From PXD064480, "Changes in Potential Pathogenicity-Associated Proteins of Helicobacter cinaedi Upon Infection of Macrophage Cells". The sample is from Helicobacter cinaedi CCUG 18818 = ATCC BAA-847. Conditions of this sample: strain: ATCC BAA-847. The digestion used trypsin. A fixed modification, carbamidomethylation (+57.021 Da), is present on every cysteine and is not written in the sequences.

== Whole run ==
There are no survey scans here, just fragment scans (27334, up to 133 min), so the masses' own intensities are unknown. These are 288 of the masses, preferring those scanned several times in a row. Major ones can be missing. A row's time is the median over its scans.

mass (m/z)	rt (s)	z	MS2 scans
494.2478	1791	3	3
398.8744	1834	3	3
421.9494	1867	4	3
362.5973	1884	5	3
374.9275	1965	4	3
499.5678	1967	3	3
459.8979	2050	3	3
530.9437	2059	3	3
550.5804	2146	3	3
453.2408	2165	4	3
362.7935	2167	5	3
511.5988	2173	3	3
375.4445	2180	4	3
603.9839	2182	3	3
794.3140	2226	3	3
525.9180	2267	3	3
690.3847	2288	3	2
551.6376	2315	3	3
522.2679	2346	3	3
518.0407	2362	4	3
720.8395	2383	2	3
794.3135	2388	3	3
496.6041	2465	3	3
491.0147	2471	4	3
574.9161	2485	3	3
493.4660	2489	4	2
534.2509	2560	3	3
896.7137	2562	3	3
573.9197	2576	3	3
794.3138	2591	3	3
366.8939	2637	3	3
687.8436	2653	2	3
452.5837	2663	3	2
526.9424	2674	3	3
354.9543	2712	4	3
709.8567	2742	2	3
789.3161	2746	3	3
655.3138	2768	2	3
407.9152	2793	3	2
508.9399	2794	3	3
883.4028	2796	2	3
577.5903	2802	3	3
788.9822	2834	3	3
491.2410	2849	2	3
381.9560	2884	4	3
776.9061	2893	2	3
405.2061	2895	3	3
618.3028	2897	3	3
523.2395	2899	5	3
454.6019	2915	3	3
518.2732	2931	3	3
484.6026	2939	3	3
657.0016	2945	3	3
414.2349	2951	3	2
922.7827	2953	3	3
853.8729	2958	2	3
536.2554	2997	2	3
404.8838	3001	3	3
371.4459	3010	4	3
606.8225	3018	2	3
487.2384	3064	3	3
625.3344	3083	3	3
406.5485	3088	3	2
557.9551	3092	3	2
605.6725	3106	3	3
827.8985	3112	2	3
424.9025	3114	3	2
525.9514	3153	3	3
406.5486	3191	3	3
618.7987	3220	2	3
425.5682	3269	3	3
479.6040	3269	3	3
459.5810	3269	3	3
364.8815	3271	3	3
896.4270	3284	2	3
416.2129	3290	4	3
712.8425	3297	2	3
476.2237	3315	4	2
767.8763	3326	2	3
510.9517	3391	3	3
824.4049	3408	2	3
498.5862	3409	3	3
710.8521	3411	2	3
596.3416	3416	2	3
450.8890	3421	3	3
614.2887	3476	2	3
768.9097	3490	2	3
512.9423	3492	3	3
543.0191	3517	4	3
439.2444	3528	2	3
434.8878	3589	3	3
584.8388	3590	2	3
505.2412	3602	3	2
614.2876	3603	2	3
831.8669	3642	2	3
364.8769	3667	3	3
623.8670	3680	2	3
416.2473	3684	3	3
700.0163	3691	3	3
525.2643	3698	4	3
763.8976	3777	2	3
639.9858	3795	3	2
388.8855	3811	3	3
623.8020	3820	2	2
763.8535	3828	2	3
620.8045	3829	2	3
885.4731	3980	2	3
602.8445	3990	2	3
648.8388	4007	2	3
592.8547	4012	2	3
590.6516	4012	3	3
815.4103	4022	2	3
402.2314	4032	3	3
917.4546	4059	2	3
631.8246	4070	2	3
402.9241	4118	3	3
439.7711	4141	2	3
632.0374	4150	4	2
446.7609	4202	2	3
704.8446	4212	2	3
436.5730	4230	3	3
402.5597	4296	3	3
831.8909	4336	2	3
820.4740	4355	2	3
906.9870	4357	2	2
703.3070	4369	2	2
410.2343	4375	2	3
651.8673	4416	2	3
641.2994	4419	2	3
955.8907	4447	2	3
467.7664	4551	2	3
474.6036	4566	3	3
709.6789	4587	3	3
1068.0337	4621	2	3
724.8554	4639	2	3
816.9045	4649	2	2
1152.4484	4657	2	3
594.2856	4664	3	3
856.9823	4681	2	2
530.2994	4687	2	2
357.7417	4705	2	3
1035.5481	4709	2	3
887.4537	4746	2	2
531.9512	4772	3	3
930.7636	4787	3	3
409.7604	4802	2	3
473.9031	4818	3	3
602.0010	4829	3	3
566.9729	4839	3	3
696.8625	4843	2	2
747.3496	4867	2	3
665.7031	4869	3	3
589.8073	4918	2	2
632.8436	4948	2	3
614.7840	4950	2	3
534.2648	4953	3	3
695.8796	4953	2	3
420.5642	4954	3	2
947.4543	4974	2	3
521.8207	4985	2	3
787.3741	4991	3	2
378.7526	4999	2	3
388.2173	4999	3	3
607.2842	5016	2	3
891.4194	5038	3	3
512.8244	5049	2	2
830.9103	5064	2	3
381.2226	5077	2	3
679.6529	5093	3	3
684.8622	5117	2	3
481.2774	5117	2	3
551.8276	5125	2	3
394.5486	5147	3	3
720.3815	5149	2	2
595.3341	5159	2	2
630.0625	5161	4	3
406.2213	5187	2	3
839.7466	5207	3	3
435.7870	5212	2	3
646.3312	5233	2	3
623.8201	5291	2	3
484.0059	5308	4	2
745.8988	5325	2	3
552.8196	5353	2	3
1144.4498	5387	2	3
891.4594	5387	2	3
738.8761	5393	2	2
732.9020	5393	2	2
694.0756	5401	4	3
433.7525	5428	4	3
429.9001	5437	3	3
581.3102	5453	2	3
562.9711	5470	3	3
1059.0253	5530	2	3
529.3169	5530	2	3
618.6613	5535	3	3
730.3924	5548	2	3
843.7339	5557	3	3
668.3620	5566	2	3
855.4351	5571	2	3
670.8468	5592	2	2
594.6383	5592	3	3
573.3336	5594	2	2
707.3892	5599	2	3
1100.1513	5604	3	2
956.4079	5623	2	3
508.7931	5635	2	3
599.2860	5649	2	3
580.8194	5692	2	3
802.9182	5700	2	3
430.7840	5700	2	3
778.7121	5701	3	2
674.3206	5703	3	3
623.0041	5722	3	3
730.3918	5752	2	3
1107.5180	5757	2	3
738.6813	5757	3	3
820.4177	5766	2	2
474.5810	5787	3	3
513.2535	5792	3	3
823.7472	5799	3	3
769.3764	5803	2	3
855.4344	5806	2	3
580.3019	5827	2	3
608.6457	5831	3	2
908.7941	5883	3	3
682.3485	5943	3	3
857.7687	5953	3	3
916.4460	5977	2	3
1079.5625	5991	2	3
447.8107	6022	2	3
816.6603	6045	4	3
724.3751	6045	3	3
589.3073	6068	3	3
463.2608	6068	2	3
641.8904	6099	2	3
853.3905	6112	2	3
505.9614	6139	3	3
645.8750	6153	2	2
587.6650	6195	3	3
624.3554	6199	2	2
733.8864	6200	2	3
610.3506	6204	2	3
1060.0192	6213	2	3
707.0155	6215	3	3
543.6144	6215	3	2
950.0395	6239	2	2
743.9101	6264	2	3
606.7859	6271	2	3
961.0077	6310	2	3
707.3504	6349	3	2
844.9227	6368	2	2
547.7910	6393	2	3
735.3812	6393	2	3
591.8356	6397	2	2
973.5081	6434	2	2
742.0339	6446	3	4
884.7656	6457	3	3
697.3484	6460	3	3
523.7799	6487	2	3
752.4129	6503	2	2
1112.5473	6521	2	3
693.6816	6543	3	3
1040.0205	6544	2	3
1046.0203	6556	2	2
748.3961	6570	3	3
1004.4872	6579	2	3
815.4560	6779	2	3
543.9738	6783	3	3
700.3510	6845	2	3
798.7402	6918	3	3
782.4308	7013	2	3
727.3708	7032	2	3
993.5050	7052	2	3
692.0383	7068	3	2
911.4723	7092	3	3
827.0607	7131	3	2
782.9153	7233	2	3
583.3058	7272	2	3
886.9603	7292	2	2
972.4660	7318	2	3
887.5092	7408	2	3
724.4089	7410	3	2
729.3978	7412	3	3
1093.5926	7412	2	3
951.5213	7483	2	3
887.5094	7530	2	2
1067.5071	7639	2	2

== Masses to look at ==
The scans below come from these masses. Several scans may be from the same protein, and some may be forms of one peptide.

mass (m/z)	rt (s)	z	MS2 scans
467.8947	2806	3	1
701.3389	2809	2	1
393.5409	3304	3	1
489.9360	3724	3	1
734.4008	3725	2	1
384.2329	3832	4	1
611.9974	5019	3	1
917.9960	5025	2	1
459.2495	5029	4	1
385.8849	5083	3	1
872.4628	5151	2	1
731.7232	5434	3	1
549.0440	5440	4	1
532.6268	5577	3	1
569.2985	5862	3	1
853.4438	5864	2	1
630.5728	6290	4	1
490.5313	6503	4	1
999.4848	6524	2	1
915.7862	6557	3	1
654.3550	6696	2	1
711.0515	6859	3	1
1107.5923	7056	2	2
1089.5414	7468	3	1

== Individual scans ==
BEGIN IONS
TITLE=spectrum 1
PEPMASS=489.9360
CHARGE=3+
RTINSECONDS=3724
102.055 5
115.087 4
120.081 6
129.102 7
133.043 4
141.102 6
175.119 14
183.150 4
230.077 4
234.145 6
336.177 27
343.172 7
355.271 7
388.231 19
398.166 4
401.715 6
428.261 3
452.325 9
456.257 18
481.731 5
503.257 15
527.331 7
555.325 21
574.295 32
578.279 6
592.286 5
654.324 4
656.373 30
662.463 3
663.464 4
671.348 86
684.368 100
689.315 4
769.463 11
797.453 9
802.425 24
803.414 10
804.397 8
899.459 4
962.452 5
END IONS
Fragment annotation: 175.12 y1 +R | 388.23 y3 +NV | 503.26 y4 +D | 574.30 y5 +A | 671.35 y6 +P | 336.18 y6 2+ | 343.17 b3 +RGE | 456.26 b4 +I | 555.33 b5 +V | 684.37 b6 +E | 797.45 b7 +I | 654.32 y6-NH3 | 428.26 a4 | 527.33 a5 | 656.37 a6 | 230.08 int. DN | 398.17 int. PADN | 102.06 E immonium
Sequence: RGEIVEIPADNVR (prob. 99%)
Protein: Uncharacterized protein (HCBAA847_2230, A0AAI8MPS8)
Apparently also in the isolation window: KLLPPLPQGASESK (3+, m/z 488.95): 234.15 y2 | 355.27 b3 | 452.33 b4 | 578.28 y6 | 662.46 b6

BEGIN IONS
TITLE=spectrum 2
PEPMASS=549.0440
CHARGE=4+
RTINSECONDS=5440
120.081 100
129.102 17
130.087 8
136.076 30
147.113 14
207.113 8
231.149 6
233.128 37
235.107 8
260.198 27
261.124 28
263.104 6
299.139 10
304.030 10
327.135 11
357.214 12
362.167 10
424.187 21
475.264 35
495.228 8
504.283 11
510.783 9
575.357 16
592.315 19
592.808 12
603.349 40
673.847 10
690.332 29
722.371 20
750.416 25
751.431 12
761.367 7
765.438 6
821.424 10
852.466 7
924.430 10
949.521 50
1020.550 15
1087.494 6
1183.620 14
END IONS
Fragment annotation: 147.11 y1 +K | 260.20 y2 +I | 765.44 y6 | 852.47 y7 +S | 949.52 y8 +P | 475.26 y8 2+ | 1020.55 y9 +A | 510.78 y9 2+ | 1183.62 y10 +Y | 592.32 y10 2+ | 673.85 y11 2+ +Y | 722.37 y12 2+ +P | 357.21 b3 +KLD | 504.28 b4 +F | 603.35 b5 +V | 750.42 b6 +F | 129.10 y1-H2O | 130.09 y1-NH3 | 575.36 a5 | 207.11 int. YA-CO | 233.13 int. PY-CO | 235.11 int. YA | 261.12 int. PY | 263.10 int. DF | 299.14 int. YY-CO | 327.14 int. YY | 424.19 int. PYY | 690.33 int. PSHRPD | 120.08 F immonium | 136.08 Y immonium
Sequence: KLDFVFPYYAPSHRPDIK (prob. 99%)
Protein: Uncharacterized protein (HCBAA847_2230, A0AAI8MPS8)

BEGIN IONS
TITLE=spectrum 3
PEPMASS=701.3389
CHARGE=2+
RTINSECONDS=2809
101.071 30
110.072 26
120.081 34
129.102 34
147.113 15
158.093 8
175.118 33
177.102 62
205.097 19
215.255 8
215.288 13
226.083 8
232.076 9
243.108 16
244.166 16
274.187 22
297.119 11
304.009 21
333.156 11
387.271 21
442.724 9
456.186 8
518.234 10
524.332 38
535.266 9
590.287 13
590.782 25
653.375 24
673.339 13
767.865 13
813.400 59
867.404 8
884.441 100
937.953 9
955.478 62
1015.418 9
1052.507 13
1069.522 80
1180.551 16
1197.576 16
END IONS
Fragment annotation: 175.12 y1 +R | 274.19 y2 +V | 387.27 y3 +I | 524.33 y4 +H | 653.38 y5 +E | 813.40 y6 +C | 884.44 y7 +A | 442.72 y7 2+ | 955.48 y8 +A | 1069.52 y9 +N | 535.27 y9 2+ | 1197.58 y10 +Q | 205.10 b2 +GF | 333.16 b3 +Q | 518.23 b5 +NA | 1015.42 b9 | 158.09 y1-NH3 | 867.40 y7-NH3 | 1052.51 y9-NH3 | 1180.55 y10-NH3 | 590.29 y10-H2O 2+ | 590.78 y10-NH3 2+ | 177.10 a2 | 232.08 int. AC | 243.11 int. QN | 101.07 Q immonium | 110.07 H immonium | 120.08 F immonium
Sequence: GFQNAACEHIVR (prob. 99%)
Protein: tRNA N6-adenosine threonylcarbamoyltransferase (gcp, A0AAI8MNQ5)

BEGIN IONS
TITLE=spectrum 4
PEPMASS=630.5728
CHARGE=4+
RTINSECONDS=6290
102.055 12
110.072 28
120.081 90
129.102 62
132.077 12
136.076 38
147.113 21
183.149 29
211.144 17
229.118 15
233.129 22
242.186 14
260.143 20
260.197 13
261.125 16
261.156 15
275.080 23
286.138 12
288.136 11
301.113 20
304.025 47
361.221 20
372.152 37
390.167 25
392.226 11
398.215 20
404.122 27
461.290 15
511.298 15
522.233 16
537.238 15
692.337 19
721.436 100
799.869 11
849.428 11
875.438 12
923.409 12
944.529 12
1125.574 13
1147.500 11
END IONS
Fragment annotation: 147.11 y1 +K | 261.16 y2 +N | 398.22 y3 +H | 511.30 y4 +L | 721.44 y6 +PL | 361.22 y6 2+ | 275.08 b2 +NC | 404.12 b3 +E | 129.10 y1-H2O | 183.15 int. PI-CO | 211.14 int. PI | 233.13 int. PY-CO | 261.13 int. PY | 372.15 int. PYE-H2O | 390.17 int. PYE | 461.29 int. PLLH | 102.06 E immonium | 110.07 H immonium | 120.08 F immonium | 136.08 Y immonium
Sequence: NCEINQYKPYEFPIPLLHNK isolated at M+2 (prob. 90%)
Protein: tRNA N6-adenosine threonylcarbamoyltransferase (gcp, A0AAI8MNQ5)

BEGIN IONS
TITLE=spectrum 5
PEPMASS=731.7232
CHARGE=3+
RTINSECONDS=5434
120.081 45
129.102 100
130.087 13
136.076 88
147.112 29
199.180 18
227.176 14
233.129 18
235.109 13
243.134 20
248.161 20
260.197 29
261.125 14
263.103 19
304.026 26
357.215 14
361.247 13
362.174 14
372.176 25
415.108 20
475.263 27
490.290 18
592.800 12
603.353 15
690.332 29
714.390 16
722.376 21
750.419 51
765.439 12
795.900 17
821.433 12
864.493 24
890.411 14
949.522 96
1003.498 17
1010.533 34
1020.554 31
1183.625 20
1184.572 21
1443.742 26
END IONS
Same neutral mass as scan 2, at another charge and at about the same time. Shared peaks include that scan's y1, y2, y6, y8, y8 2+, y9, y10 and y12 2+.
Fragment annotation: 147.11 y1 +K | 260.20 y2 +I | 765.44 y6 | 949.52 y8 +PS | 475.26 y8 2+ | 1020.55 y9 +A | 1183.63 y10 +Y | 1443.74 y12 +PY | 722.38 y12 2+ | 795.90 y13 2+ +F | 357.22 b3 +KLD | 603.35 b5 +FV | 750.42 b6 +F | 1010.53 b8 +PY | 129.10 y1-H2O | 130.09 y1-NH3 | 233.13 int. PY-CO | 235.11 int. YA | 261.13 int. PY | 263.10 int. DF | 362.17 int. DFV | 690.33 int. PSHRPD | 120.08 F immonium | 136.08 Y immonium
Sequence: KLDFVFPYYAPSHRPDIK (prob. 99%)
Protein: Uncharacterized protein (HCBAA847_2230, A0AAI8MPS8)

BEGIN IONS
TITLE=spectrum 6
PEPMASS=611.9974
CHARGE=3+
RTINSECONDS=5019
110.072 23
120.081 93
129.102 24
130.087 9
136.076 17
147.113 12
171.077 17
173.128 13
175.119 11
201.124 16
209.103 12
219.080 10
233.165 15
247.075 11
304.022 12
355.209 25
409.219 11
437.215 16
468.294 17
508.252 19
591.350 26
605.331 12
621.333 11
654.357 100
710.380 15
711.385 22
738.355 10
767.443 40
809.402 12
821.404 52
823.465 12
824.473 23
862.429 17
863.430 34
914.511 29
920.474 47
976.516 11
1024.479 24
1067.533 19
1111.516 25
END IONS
Fragment annotation: 147.11 y1 +K | 355.21 y3 +HA | 468.29 y4 +L | 654.36 y6 +GE | 767.44 y7 +I | 914.51 y8 +F | 605.33 b5 | 821.40 b7 +SE | 920.47 b8 +V | 1067.53 b9 +F | 129.10 y1-H2O | 130.09 y1-NH3 | 201.12 y2-NH3 | 209.10 int. HA | 437.22 int. GELH | 110.07 H immonium | 120.08 F immonium | 136.08 Y immonium
Sequence: KAYLESEVFIGELHAK (prob. 99%)
Protein: Uncharacterized protein (HCBAA847_2230, A0AAI8MPS8)

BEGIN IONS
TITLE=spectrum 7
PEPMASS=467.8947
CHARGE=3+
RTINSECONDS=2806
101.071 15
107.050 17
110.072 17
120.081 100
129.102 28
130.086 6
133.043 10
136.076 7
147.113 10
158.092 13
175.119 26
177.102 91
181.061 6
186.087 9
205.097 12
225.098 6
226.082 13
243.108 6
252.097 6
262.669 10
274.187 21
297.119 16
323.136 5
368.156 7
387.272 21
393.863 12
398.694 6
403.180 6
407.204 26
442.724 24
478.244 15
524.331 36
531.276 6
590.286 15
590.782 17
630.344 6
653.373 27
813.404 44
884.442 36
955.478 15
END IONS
The same neutral mass as scan 3, at another charge and at about the same time. Recurring here: that scan's y2, y3, y4, y5, y6, y7, y7 2+ and y8.
Fragment annotation: 175.12 y1 +R | 274.19 y2 +V | 387.27 y3 +I | 524.33 y4 +H | 262.67 y4 2+ | 653.37 y5 +E | 813.40 y6 +C | 407.20 y6 2+ | 884.44 y7 +A | 442.72 y7 2+ | 955.48 y8 +A | 478.24 y8 2+ | 205.10 b2 +GF | 158.09 y1-NH3 | 398.69 y6-NH3 2+ | 590.29 y10-H2O 2+ | 590.78 y10-NH3 2+ | 177.10 a2 | 186.09 int. NA | 243.11 int. QN | 101.07 Q immonium | 110.07 H immonium | 120.08 F immonium | 133.04 C(cam) immonium
Sequence: GFQNAACEHIVR (prob. 99%)
Protein: tRNA N6-adenosine threonylcarbamoyltransferase (gcp, A0AAI8MNQ5)

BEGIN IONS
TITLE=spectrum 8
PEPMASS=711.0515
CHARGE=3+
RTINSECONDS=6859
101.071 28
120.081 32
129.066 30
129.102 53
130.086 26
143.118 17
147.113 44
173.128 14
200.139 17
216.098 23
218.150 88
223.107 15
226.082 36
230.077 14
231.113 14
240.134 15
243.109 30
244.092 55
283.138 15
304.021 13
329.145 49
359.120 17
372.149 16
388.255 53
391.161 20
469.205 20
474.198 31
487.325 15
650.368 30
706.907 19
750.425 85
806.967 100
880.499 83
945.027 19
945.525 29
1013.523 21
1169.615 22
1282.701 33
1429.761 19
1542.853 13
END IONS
Fragment annotation: 147.11 y1 +K | 218.15 y2 +A | 388.26 y4 +GI | 487.33 y5 +V | 650.37 y12 2+ | 706.91 y13 2+ +L | 750.43 y14 2+ +S | 806.97 y15 2+ +L | 880.50 y16 2+ +F | 945.03 y17 2+ +E | 129.07 b2 +GA | 243.11 b3 +N | 372.15 b4 +E | 129.10 y1-H2O | 130.09 y1-NH3 | 200.14 y2-H2O | 1282.70 y12-NH3 | 226.08 b3-NH3 | 101.07 a2 | 216.10 int. NE-CO | 244.09 int. NE | 391.16 int. NEF | 120.08 F immonium | 945.53 y17 2+ iso1
Sequence: GANEFLSLGLREDELVGIAK (prob. 99%)
Protein: 4-(cytidine 5'-diphospho)-2-C-methyl-D-erythritol kinase (ispE, A0AAI8MMP4)

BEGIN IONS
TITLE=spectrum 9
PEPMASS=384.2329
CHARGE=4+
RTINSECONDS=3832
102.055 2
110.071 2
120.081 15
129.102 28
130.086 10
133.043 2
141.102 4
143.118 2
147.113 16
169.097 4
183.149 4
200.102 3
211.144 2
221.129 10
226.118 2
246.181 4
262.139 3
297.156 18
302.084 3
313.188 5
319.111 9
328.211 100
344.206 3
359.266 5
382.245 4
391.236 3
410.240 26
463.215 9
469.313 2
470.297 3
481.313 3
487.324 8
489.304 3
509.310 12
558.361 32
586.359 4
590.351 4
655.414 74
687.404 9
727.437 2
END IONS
Fragment annotation: 147.11 y1 +K | 489.30 y4 +TQL | 590.35 y5 +T | 687.40 y6 +P | 344.21 y6 2+ | 586.36 y10 2+ | 391.24 y10 3+ | 129.10 y1-H2O | 130.09 y1-NH3 | 120.08 F immonium
Sequence: LTFKLDKPTTQLK isolated at M+1 (prob. 90%)
Protein: Uncharacterized protein (HCBAA847_2230, A0AAI8MPS8)

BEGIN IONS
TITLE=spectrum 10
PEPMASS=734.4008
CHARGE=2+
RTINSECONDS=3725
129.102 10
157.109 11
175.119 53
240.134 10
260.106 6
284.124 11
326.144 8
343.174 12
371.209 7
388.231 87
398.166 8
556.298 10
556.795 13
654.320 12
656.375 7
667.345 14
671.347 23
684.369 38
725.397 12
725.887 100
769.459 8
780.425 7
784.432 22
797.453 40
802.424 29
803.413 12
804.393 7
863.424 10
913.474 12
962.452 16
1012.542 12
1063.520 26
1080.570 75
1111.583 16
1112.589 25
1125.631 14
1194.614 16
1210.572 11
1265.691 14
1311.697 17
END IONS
The same neutral mass as scan 1, in a different charge state and at about the same time. Recurring here: that scan's b3, b6, b7, y1, y3 and y6.
Fragment annotation: 175.12 y1 +R | 388.23 y3 +NV | 671.35 y6 +PAD | 784.43 y7 +I | 913.47 y8 +E | 1012.54 y9 +V | 1125.63 y10 +I | 1311.70 y12 +GE | 343.17 b3 +RGE | 684.37 b6 +IVE | 797.45 b7 +I | 1080.57 b10 +PAD | 1194.61 b11 +N | 157.11 y1-H2O | 654.32 y6-NH3 | 326.14 b3-NH3 | 667.35 b6-NH3 | 780.43 b7-NH3 | 656.38 a6 | 769.46 a7 | 725.40 precursor-H2O 2+ | 725.89 precursor-NH3 2+ | 284.12 int. PAD | 398.17 int. PADN
Sequence: RGEIVEIPADNVR (prob. 99%)
Protein: Uncharacterized protein (HCBAA847_2230, A0AAI8MPS8)

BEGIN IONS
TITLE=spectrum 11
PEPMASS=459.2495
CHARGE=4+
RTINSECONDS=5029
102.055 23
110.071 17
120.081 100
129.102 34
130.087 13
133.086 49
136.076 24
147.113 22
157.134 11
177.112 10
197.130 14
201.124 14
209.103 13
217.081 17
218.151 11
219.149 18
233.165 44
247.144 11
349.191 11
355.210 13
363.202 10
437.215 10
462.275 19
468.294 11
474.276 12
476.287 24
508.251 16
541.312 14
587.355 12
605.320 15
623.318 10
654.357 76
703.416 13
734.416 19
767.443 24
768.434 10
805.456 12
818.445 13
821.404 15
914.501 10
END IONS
The same neutral mass as scan 6, in a different charge state and at about the same time. Shared peaks include scan 6's b5, b7, y1, y3, y4, y6, y7 and y8.
Fragment annotation: 147.11 y1 +K | 218.15 y2 +A | 355.21 y3 +H | 468.29 y4 +L | 654.36 y6 +GE | 767.44 y7 +I | 914.50 y8 +F | 363.20 b3 +KAY | 476.29 b4 +L | 605.32 b5 +E | 821.40 b7 +SE | 129.10 y1-H2O | 130.09 y1-NH3 | 201.12 y2-NH3 | 209.10 int. HA | 217.08 int. ES | 219.15 int. VF-CO | 247.14 int. VF | 437.22 int. GELH | 102.06 E immonium | 110.07 H immonium | 120.08 F immonium | 136.08 Y immonium
Sequence: KAYLESEVFIGELHAK (prob. 99%)
Protein: Uncharacterized protein (HCBAA847_2230, A0AAI8MPS8)

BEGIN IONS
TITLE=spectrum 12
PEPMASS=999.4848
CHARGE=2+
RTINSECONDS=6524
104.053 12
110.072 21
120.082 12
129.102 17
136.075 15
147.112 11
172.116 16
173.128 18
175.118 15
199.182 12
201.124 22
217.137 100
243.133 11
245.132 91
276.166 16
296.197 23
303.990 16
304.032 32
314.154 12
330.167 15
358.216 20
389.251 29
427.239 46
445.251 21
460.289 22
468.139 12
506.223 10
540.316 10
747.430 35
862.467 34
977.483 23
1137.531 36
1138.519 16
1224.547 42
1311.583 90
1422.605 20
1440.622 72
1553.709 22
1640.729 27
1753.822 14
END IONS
Fragment annotation: 175.12 y1 +R | 276.17 y2 +T | 389.25 y3 +L | 460.29 y4 +A | 747.43 y7 +SSL | 862.47 y8 +D | 977.48 y9 +D | 1137.53 y10 +C | 1224.55 y11 +S | 1311.58 y12 +S | 1440.62 y13 +E | 1553.71 y14 +I | 1640.73 y15 +S | 1753.82 y16 +L | 245.13 b2 +MI | 358.22 b3 +L | 445.25 b4 +S | 1422.61 y13-H2O | 427.24 b4-H2O | 540.32 b5-H2O | 217.14 a2 | 173.13 int. LS-CO | 201.12 int. LS | 243.13 int. IE | 330.17 int. SIE | 104.05 M immonium
Sequence: MILSIESSCDDSSLALTR (prob. 99%)
Protein: tRNA N6-adenosine threonylcarbamoyltransferase (gcp, A0AAI8MNQ5)

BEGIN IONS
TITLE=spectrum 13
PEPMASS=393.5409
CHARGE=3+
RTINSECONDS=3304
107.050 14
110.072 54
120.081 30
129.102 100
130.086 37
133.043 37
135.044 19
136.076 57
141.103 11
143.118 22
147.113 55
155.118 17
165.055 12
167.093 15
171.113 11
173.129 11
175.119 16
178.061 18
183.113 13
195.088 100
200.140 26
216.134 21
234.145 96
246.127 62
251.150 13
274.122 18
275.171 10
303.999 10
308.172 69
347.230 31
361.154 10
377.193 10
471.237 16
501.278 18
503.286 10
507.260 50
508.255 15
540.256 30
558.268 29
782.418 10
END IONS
Fragment annotation: 147.11 y1 +K | 234.15 y2 +S | 347.23 y3 +I | 507.26 y4 +C | 195.09 b2 +GH | 308.17 b3 +I | 471.24 b4 +Y | 558.27 b5 +S | 129.10 y1-H2O | 130.09 y1-NH3 | 216.13 y2-H2O | 540.26 b5-H2O | 167.09 a2 | 246.13 int. LC-CO | 251.15 int. HI | 274.12 int. LC | 361.15 int. SLC | 110.07 H immonium | 133.04 C(cam) immonium | 136.08 Y immonium
Sequence: GHIYSLCISK isolated at M+1 (prob. 99%)
Protein: tRNA N6-adenosine threonylcarbamoyltransferase (gcp, A0AAI8MNQ5)

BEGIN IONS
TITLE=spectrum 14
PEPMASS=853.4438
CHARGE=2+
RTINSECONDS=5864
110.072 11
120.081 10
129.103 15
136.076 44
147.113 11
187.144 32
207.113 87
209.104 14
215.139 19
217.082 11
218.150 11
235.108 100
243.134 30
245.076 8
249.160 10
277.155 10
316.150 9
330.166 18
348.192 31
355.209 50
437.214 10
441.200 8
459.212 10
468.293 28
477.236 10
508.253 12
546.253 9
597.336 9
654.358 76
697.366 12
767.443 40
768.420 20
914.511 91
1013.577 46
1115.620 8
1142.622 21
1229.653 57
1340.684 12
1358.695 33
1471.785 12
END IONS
Relative to scan 11, this peptide measures about 128.10 Da lighter. The peaks in common include that scan's y1, y2, y3, y4, y6, y7 and y8. Moved by the same mass: scan 11's b3 to 235.11 (b2 here), b4 to 348.19 (b3 here), b5 to 477.24 (b4 here).
Fragment annotation: 147.11 y1 +K | 218.15 y2 +A | 355.21 y3 +H | 468.29 y4 +L | 597.34 y5 +E | 654.36 y6 +G | 767.44 y7 +I | 914.51 y8 +F | 1013.58 y9 +V | 1142.62 y10 +E | 1229.65 y11 +S | 1358.70 y12 +E | 1471.79 y13 +L | 235.11 b2 +AY | 348.19 b3 +L | 477.24 b4 +E | 129.10 y1-H2O | 1340.68 y12-H2O | 546.25 b5-H2O | 207.11 a2 | 209.10 int. HA | 215.14 int. LE-CO | 217.08 int. ES | 243.13 int. LE | 249.16 int. YL-CO | 277.16 int. YL | 316.15 int. SEV | 330.17 int. LES | 437.21 int. GELH | 459.21 int. LESE | 110.07 H immonium | 120.08 F immonium | 136.08 Y immonium
Sequence: AYLESEVFIGELHAK (prob. 99%)
Protein: Uncharacterized protein (HCBAA847_2230, A0AAI8MPS8)

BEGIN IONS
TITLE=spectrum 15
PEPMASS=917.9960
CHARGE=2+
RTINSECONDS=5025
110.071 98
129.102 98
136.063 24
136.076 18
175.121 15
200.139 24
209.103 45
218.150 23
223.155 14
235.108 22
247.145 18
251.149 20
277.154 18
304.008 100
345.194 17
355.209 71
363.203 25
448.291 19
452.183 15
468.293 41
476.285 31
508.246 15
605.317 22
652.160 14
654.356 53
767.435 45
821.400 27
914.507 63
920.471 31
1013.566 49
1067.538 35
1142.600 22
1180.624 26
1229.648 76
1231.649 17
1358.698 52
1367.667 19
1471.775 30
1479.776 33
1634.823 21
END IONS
Fragment annotation: 218.15 y2 +AK | 355.21 y3 +H | 468.29 y4 +L | 654.36 y6 +GE | 767.44 y7 +I | 914.51 y8 +F | 1013.57 y9 +V | 1229.65 y11 +SE | 1358.70 y12 +E | 1471.78 y13 +L | 1634.82 y14 +Y | 200.14 b2 +KA | 363.20 b3 +Y | 476.29 b4 +L | 821.40 b7 +ESE | 920.47 b8 +V | 1067.54 b9 +F | 1180.62 b10 +I | 1479.78 b13 +GEL | 129.10 y1-H2O | 345.19 b3-H2O | 448.29 a4 | 209.10 int. HA | 223.16 int. LH-CO | 235.11 int. AY | 247.15 int. VF | 251.15 int. LH | 277.15 int. YL | 110.07 H immonium | 136.08 Y immonium
Sequence: KAYLESEVFIGELHAK isolated at M+1 (prob. 99%)
Protein: Uncharacterized protein (HCBAA847_2230, A0AAI8MPS8)

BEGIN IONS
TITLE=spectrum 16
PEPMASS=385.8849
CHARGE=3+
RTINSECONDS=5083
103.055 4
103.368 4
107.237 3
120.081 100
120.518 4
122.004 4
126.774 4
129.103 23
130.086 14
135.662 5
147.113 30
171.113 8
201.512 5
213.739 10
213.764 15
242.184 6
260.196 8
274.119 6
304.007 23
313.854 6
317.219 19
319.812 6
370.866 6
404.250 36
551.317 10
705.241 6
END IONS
Fragment annotation: 147.11 y1 +K | 260.20 y2 +L | 317.22 y3 +G | 404.25 y4 +S | 551.32 y5 +F | 242.18 b2 +KL | 129.10 y1-H2O | 130.09 y1-NH3 | 171.11 int. GL | 120.08 F immonium
Sequence: KLEFSFSGLK (prob. 99%)
Protein: tRNA N6-adenosine threonylcarbamoyltransferase (gcp, A0AAI8MNQ5)

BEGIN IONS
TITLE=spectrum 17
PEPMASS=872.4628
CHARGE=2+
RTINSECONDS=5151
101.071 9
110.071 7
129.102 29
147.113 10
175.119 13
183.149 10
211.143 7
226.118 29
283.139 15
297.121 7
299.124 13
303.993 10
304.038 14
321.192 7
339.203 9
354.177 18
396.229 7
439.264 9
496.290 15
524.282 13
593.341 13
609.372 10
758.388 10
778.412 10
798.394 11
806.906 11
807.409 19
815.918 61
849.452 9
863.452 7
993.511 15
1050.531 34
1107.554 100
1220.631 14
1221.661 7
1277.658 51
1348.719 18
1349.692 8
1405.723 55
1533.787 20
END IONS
Fragment annotation: 175.12 y1 +R | 593.34 y5 | 778.41 y7 +NA | 849.45 y8 +A | 993.51 y10 +GS | 1050.53 y11 +G | 1107.55 y12 +G | 1220.63 y13 +L | 1277.66 y14 +G | 1348.72 y15 +A | 1405.72 y16 +G | 1533.79 y17 +Q | 815.92 y18 2+ +P | 211.14 b2 +IP | 339.20 b3 +Q | 396.23 b4 +G | 524.28 b6 +AG | 758.39 y17-H2O 2+ | 806.91 y18-H2O 2+ | 807.41 y18-NH3 2+ | 321.19 b3-H2O | 183.15 a2 | 496.29 a6 | 863.45 precursor-H2O 2+ | 226.12 int. PQ | 283.14 int. PQG | 354.18 int. PQGA | 101.07 Q immonium
Sequence: IPQGAGLGGGSANAGTFLR (prob. 99%)
Protein: 4-(cytidine 5'-diphospho)-2-C-methyl-D-erythritol kinase (ispE, A0AAI8MMP4)

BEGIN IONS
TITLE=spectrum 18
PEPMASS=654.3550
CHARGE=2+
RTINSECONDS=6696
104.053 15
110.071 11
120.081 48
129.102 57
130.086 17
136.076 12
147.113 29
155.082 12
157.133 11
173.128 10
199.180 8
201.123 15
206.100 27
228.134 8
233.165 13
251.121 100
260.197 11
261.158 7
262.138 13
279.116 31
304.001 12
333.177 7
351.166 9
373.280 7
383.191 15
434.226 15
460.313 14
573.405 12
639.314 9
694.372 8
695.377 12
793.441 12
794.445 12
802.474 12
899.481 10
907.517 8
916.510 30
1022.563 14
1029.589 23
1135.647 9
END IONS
Fragment annotation: 147.11 y1 +K | 260.20 y2 +I | 373.28 y3 +L | 460.31 y4 +S | 802.47 y7 +NDL | 916.51 y8 +N | 1029.59 y9 +L | 279.12 b2 +MF | 129.10 y1-H2O | 130.09 y1-NH3 | 899.48 y8-NH3 | 251.12 a2 | 173.13 int. LS-CO | 201.12 int. LS | 228.13 int. LN | 233.17 int. FL-CO | 261.16 int. FL | 104.05 M immonium | 120.08 F immonium
Sequence: MFLNNDLSLIK (prob. 99%)
Protein: tRNA N6-adenosine threonylcarbamoyltransferase (gcp, A0AAI8MNQ5)

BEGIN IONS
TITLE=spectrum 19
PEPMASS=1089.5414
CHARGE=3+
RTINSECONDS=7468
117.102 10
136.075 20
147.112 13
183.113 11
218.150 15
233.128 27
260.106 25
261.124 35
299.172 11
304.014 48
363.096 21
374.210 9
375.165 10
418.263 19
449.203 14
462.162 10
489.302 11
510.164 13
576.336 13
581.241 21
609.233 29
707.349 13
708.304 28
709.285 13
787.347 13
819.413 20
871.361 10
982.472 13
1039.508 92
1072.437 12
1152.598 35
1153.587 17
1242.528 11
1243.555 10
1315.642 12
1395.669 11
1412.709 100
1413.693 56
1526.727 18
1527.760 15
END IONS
Fragment annotation: no ion series assigned
Sequence: no reliable match

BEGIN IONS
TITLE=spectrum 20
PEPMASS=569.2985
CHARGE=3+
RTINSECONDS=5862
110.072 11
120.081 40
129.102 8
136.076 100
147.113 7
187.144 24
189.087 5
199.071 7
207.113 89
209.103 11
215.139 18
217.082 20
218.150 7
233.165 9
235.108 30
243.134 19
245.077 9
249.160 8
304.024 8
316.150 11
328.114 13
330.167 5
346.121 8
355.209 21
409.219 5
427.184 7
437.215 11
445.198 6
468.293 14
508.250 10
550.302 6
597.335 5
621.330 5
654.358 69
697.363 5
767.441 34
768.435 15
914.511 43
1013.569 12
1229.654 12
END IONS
The same neutral mass as scan 14, in a different charge state and at about the same time. Shared peaks include scan 14's y3, y4, y5, y6, y7, y8, y9 and y11.
Fragment annotation: 147.11 y1 +K | 218.15 y2 +A | 355.21 y3 +H | 468.29 y4 +L | 597.34 y5 +E | 654.36 y6 +G | 767.44 y7 +I | 914.51 y8 +F | 1013.57 y9 +V | 1229.65 y11 +SE | 235.11 b2 +AY | 129.10 y1-H2O | 207.11 a2 | 189.09 int. ES-CO | 199.07 int. ES-H2O | 209.10 int. HA | 215.14 int. LE-CO | 217.08 int. ES | 243.13 int. LE | 316.15 int. SEV | 328.11 int. ESE-H2O | 330.17 int. LES | 346.12 int. ESE | 437.22 int. GELH | 110.07 H immonium | 120.08 F immonium | 136.08 Y immonium
Sequence: AYLESEVFIGELHAK (prob. 99%)
Protein: Uncharacterized protein (HCBAA847_2230, A0AAI8MPS8)

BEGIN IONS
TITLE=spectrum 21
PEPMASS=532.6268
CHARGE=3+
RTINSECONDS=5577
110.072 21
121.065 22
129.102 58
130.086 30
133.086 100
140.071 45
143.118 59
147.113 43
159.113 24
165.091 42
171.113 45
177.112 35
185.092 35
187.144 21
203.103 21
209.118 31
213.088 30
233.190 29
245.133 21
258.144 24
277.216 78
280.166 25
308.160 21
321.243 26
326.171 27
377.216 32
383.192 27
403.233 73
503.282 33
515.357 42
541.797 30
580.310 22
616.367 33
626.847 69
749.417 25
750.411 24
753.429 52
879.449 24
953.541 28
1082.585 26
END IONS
Fragment annotation: 147.11 y1 +K | 503.28 y4 +EVQ | 616.37 y5 +I | 753.43 y6 +H | 377.22 y6 2+ | 953.54 y8 +SL | 1082.59 y9 +E | 541.80 y9 2+ | 626.85 y11 2+ +GL | 129.10 y1-H2O | 130.09 y1-NH3 | 258.14 y2-NH3 | 213.09 b2-H2O | 326.17 b3-H2O | 383.19 b4-H2O | 203.10 a2 | 110.07 H immonium
Sequence: ETLGLESLHIEVQK (prob. 99%)
Protein: 4-(cytidine 5'-diphospho)-2-C-methyl-D-erythritol kinase (ispE, A0AAI8MMP4)

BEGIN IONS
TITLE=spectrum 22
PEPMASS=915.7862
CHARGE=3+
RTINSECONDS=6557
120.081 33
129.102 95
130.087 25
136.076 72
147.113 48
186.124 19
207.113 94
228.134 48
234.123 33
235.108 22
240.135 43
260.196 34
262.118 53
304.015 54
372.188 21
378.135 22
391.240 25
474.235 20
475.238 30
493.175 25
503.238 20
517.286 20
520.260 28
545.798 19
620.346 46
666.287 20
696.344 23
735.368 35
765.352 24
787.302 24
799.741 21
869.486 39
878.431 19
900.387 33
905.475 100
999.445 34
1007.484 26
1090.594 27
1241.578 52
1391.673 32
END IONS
Fragment annotation: no ion series assigned
Sequence: no reliable match

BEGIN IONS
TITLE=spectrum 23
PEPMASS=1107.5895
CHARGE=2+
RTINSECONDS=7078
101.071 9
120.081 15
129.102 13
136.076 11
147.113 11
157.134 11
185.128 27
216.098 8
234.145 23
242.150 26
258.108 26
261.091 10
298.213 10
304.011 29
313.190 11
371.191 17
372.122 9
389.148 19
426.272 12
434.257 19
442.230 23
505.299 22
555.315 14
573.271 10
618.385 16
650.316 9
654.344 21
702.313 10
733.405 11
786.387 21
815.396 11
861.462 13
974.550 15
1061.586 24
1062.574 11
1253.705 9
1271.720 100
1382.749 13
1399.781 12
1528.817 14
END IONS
Fragment annotation: 147.11 y1 +K | 234.15 y2 +S | 434.26 y4 +SI | 505.30 y5 +A | 618.39 y6 +I | 733.41 y7 +D | 861.46 y8 +Q | 974.55 y9 +L | 1061.59 y10 +S | 1271.72 y12 +PL | 1399.78 y13 +Q | 1528.82 y14 +E | 185.13 b2 +LA | 298.21 b3 +I | 426.27 b4 +Q | 555.32 b5 +E | 815.40 b7 +ME | 129.10 y1-H2O | 1253.71 y12-H2O | 1382.75 y13-NH3 | 157.13 a2 | 242.15 int. IQ | 258.11 int. QE | 261.09 int. EM | 371.19 int. IQE | 389.15 int. QEM | 442.23 int. AIQE | 654.34 int. PLSLQD | 101.07 Q immonium
Sequence: LAIQEMEQPLSLQDIASISK (prob. 99%)
Protein: tRNA N6-adenosine threonylcarbamoyltransferase (gcp, A0AAI8MNQ5)

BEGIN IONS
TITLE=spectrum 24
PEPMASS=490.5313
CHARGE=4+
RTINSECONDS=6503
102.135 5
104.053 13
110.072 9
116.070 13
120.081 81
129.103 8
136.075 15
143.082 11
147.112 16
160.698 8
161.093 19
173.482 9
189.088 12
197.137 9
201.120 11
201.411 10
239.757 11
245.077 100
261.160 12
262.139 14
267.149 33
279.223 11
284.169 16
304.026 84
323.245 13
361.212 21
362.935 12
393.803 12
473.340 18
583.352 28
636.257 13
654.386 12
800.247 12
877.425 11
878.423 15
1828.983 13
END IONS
Fragment annotation: 147.11 y1 +K | 284.17 y2 +H | 583.35 y5 +LVS | 654.39 y6 +A | 189.09 b2 +ST | 129.10 y1-H2O | 267.15 y2-NH3 | 161.09 a2 | 110.07 H immonium
Sequence: STLLNHLLGENLALVSHK (prob. 90%)
Protein: GTPase Era (era, A0ABN0BAB1)

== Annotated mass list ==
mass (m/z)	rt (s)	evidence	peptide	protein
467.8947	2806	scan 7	GFQNAACEHIVR	gcp
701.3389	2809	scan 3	GFQNAACEHIVR	gcp
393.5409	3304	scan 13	GHIYSLCISK isolated at M+1	gcp
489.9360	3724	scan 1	RGEIVEIPADNVR	Uncharacterized protein (A0AAI8MPS8)
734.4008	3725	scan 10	RGEIVEIPADNVR	Uncharacterized protein (A0AAI8MPS8)
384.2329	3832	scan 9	LTFKLDKPTTQLK isolated at M+1	Uncharacterized protein (A0AAI8MPS8)
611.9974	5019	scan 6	KAYLESEVFIGELHAK	Uncharacterized protein (A0AAI8MPS8)
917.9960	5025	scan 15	KAYLESEVFIGELHAK isolated at M+1	Uncharacterized protein (A0AAI8MPS8)
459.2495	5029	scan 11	KAYLESEVFIGELHAK	Uncharacterized protein (A0AAI8MPS8)
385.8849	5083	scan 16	KLEFSFSGLK	gcp
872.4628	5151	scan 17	IPQGAGLGGGSANAGTFLR	ispE
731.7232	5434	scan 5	KLDFVFPYYAPSHRPDIK	Uncharacterized protein (A0AAI8MPS8)
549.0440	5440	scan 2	KLDFVFPYYAPSHRPDIK	Uncharacterized protein (A0AAI8MPS8)
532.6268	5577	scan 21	ETLGLESLHIEVQK	ispE
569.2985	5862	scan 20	AYLESEVFIGELHAK	Uncharacterized protein (A0AAI8MPS8)
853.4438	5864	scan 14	AYLESEVFIGELHAK	Uncharacterized protein (A0AAI8MPS8)
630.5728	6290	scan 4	NCEINQYKPYEFPIPLLHNK isolated at M+2	gcp
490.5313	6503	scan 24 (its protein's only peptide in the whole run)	STLLNHLLGENLALVSHK	era (rests on one peptide)
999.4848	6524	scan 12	MILSIESSCDDSSLALTR	gcp
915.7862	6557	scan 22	unlabelled	-
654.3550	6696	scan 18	MFLNNDLSLIK	gcp
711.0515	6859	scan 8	GANEFLSLGLREDELVGIAK	ispE
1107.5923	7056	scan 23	LAIQEMEQPLSLQDIASISK	gcp
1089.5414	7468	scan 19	unlabelled	-

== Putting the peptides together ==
- Scans 1, 2, 5, 6, 9, 10, 11, 14, 15 and 20: 5 peptides of Uncharacterized protein (HCBAA847_2230, A0AAI8MPS8). These scans cover residues 78-121 and 182-197 of its 209 residues.
- Scans 3, 4, 7, 12, 13, 16, 18 and 23: 7 peptides of tRNA N6-adenosine threonylcarbamoyltransferase (gcp, A0AAI8MNQ5). These scans cover residues 1-18, 64-74, 114-123, 223-252 and 257-288 of its 380 residues.
- Scans 8, 17 and 21: 3 peptides of 4-(cytidine 5'-diphospho)-2-C-methyl-D-erythritol kinase (ispE, A0AAI8MMP4). These scans cover residues 80-93 and 95-133 of its 263 residues.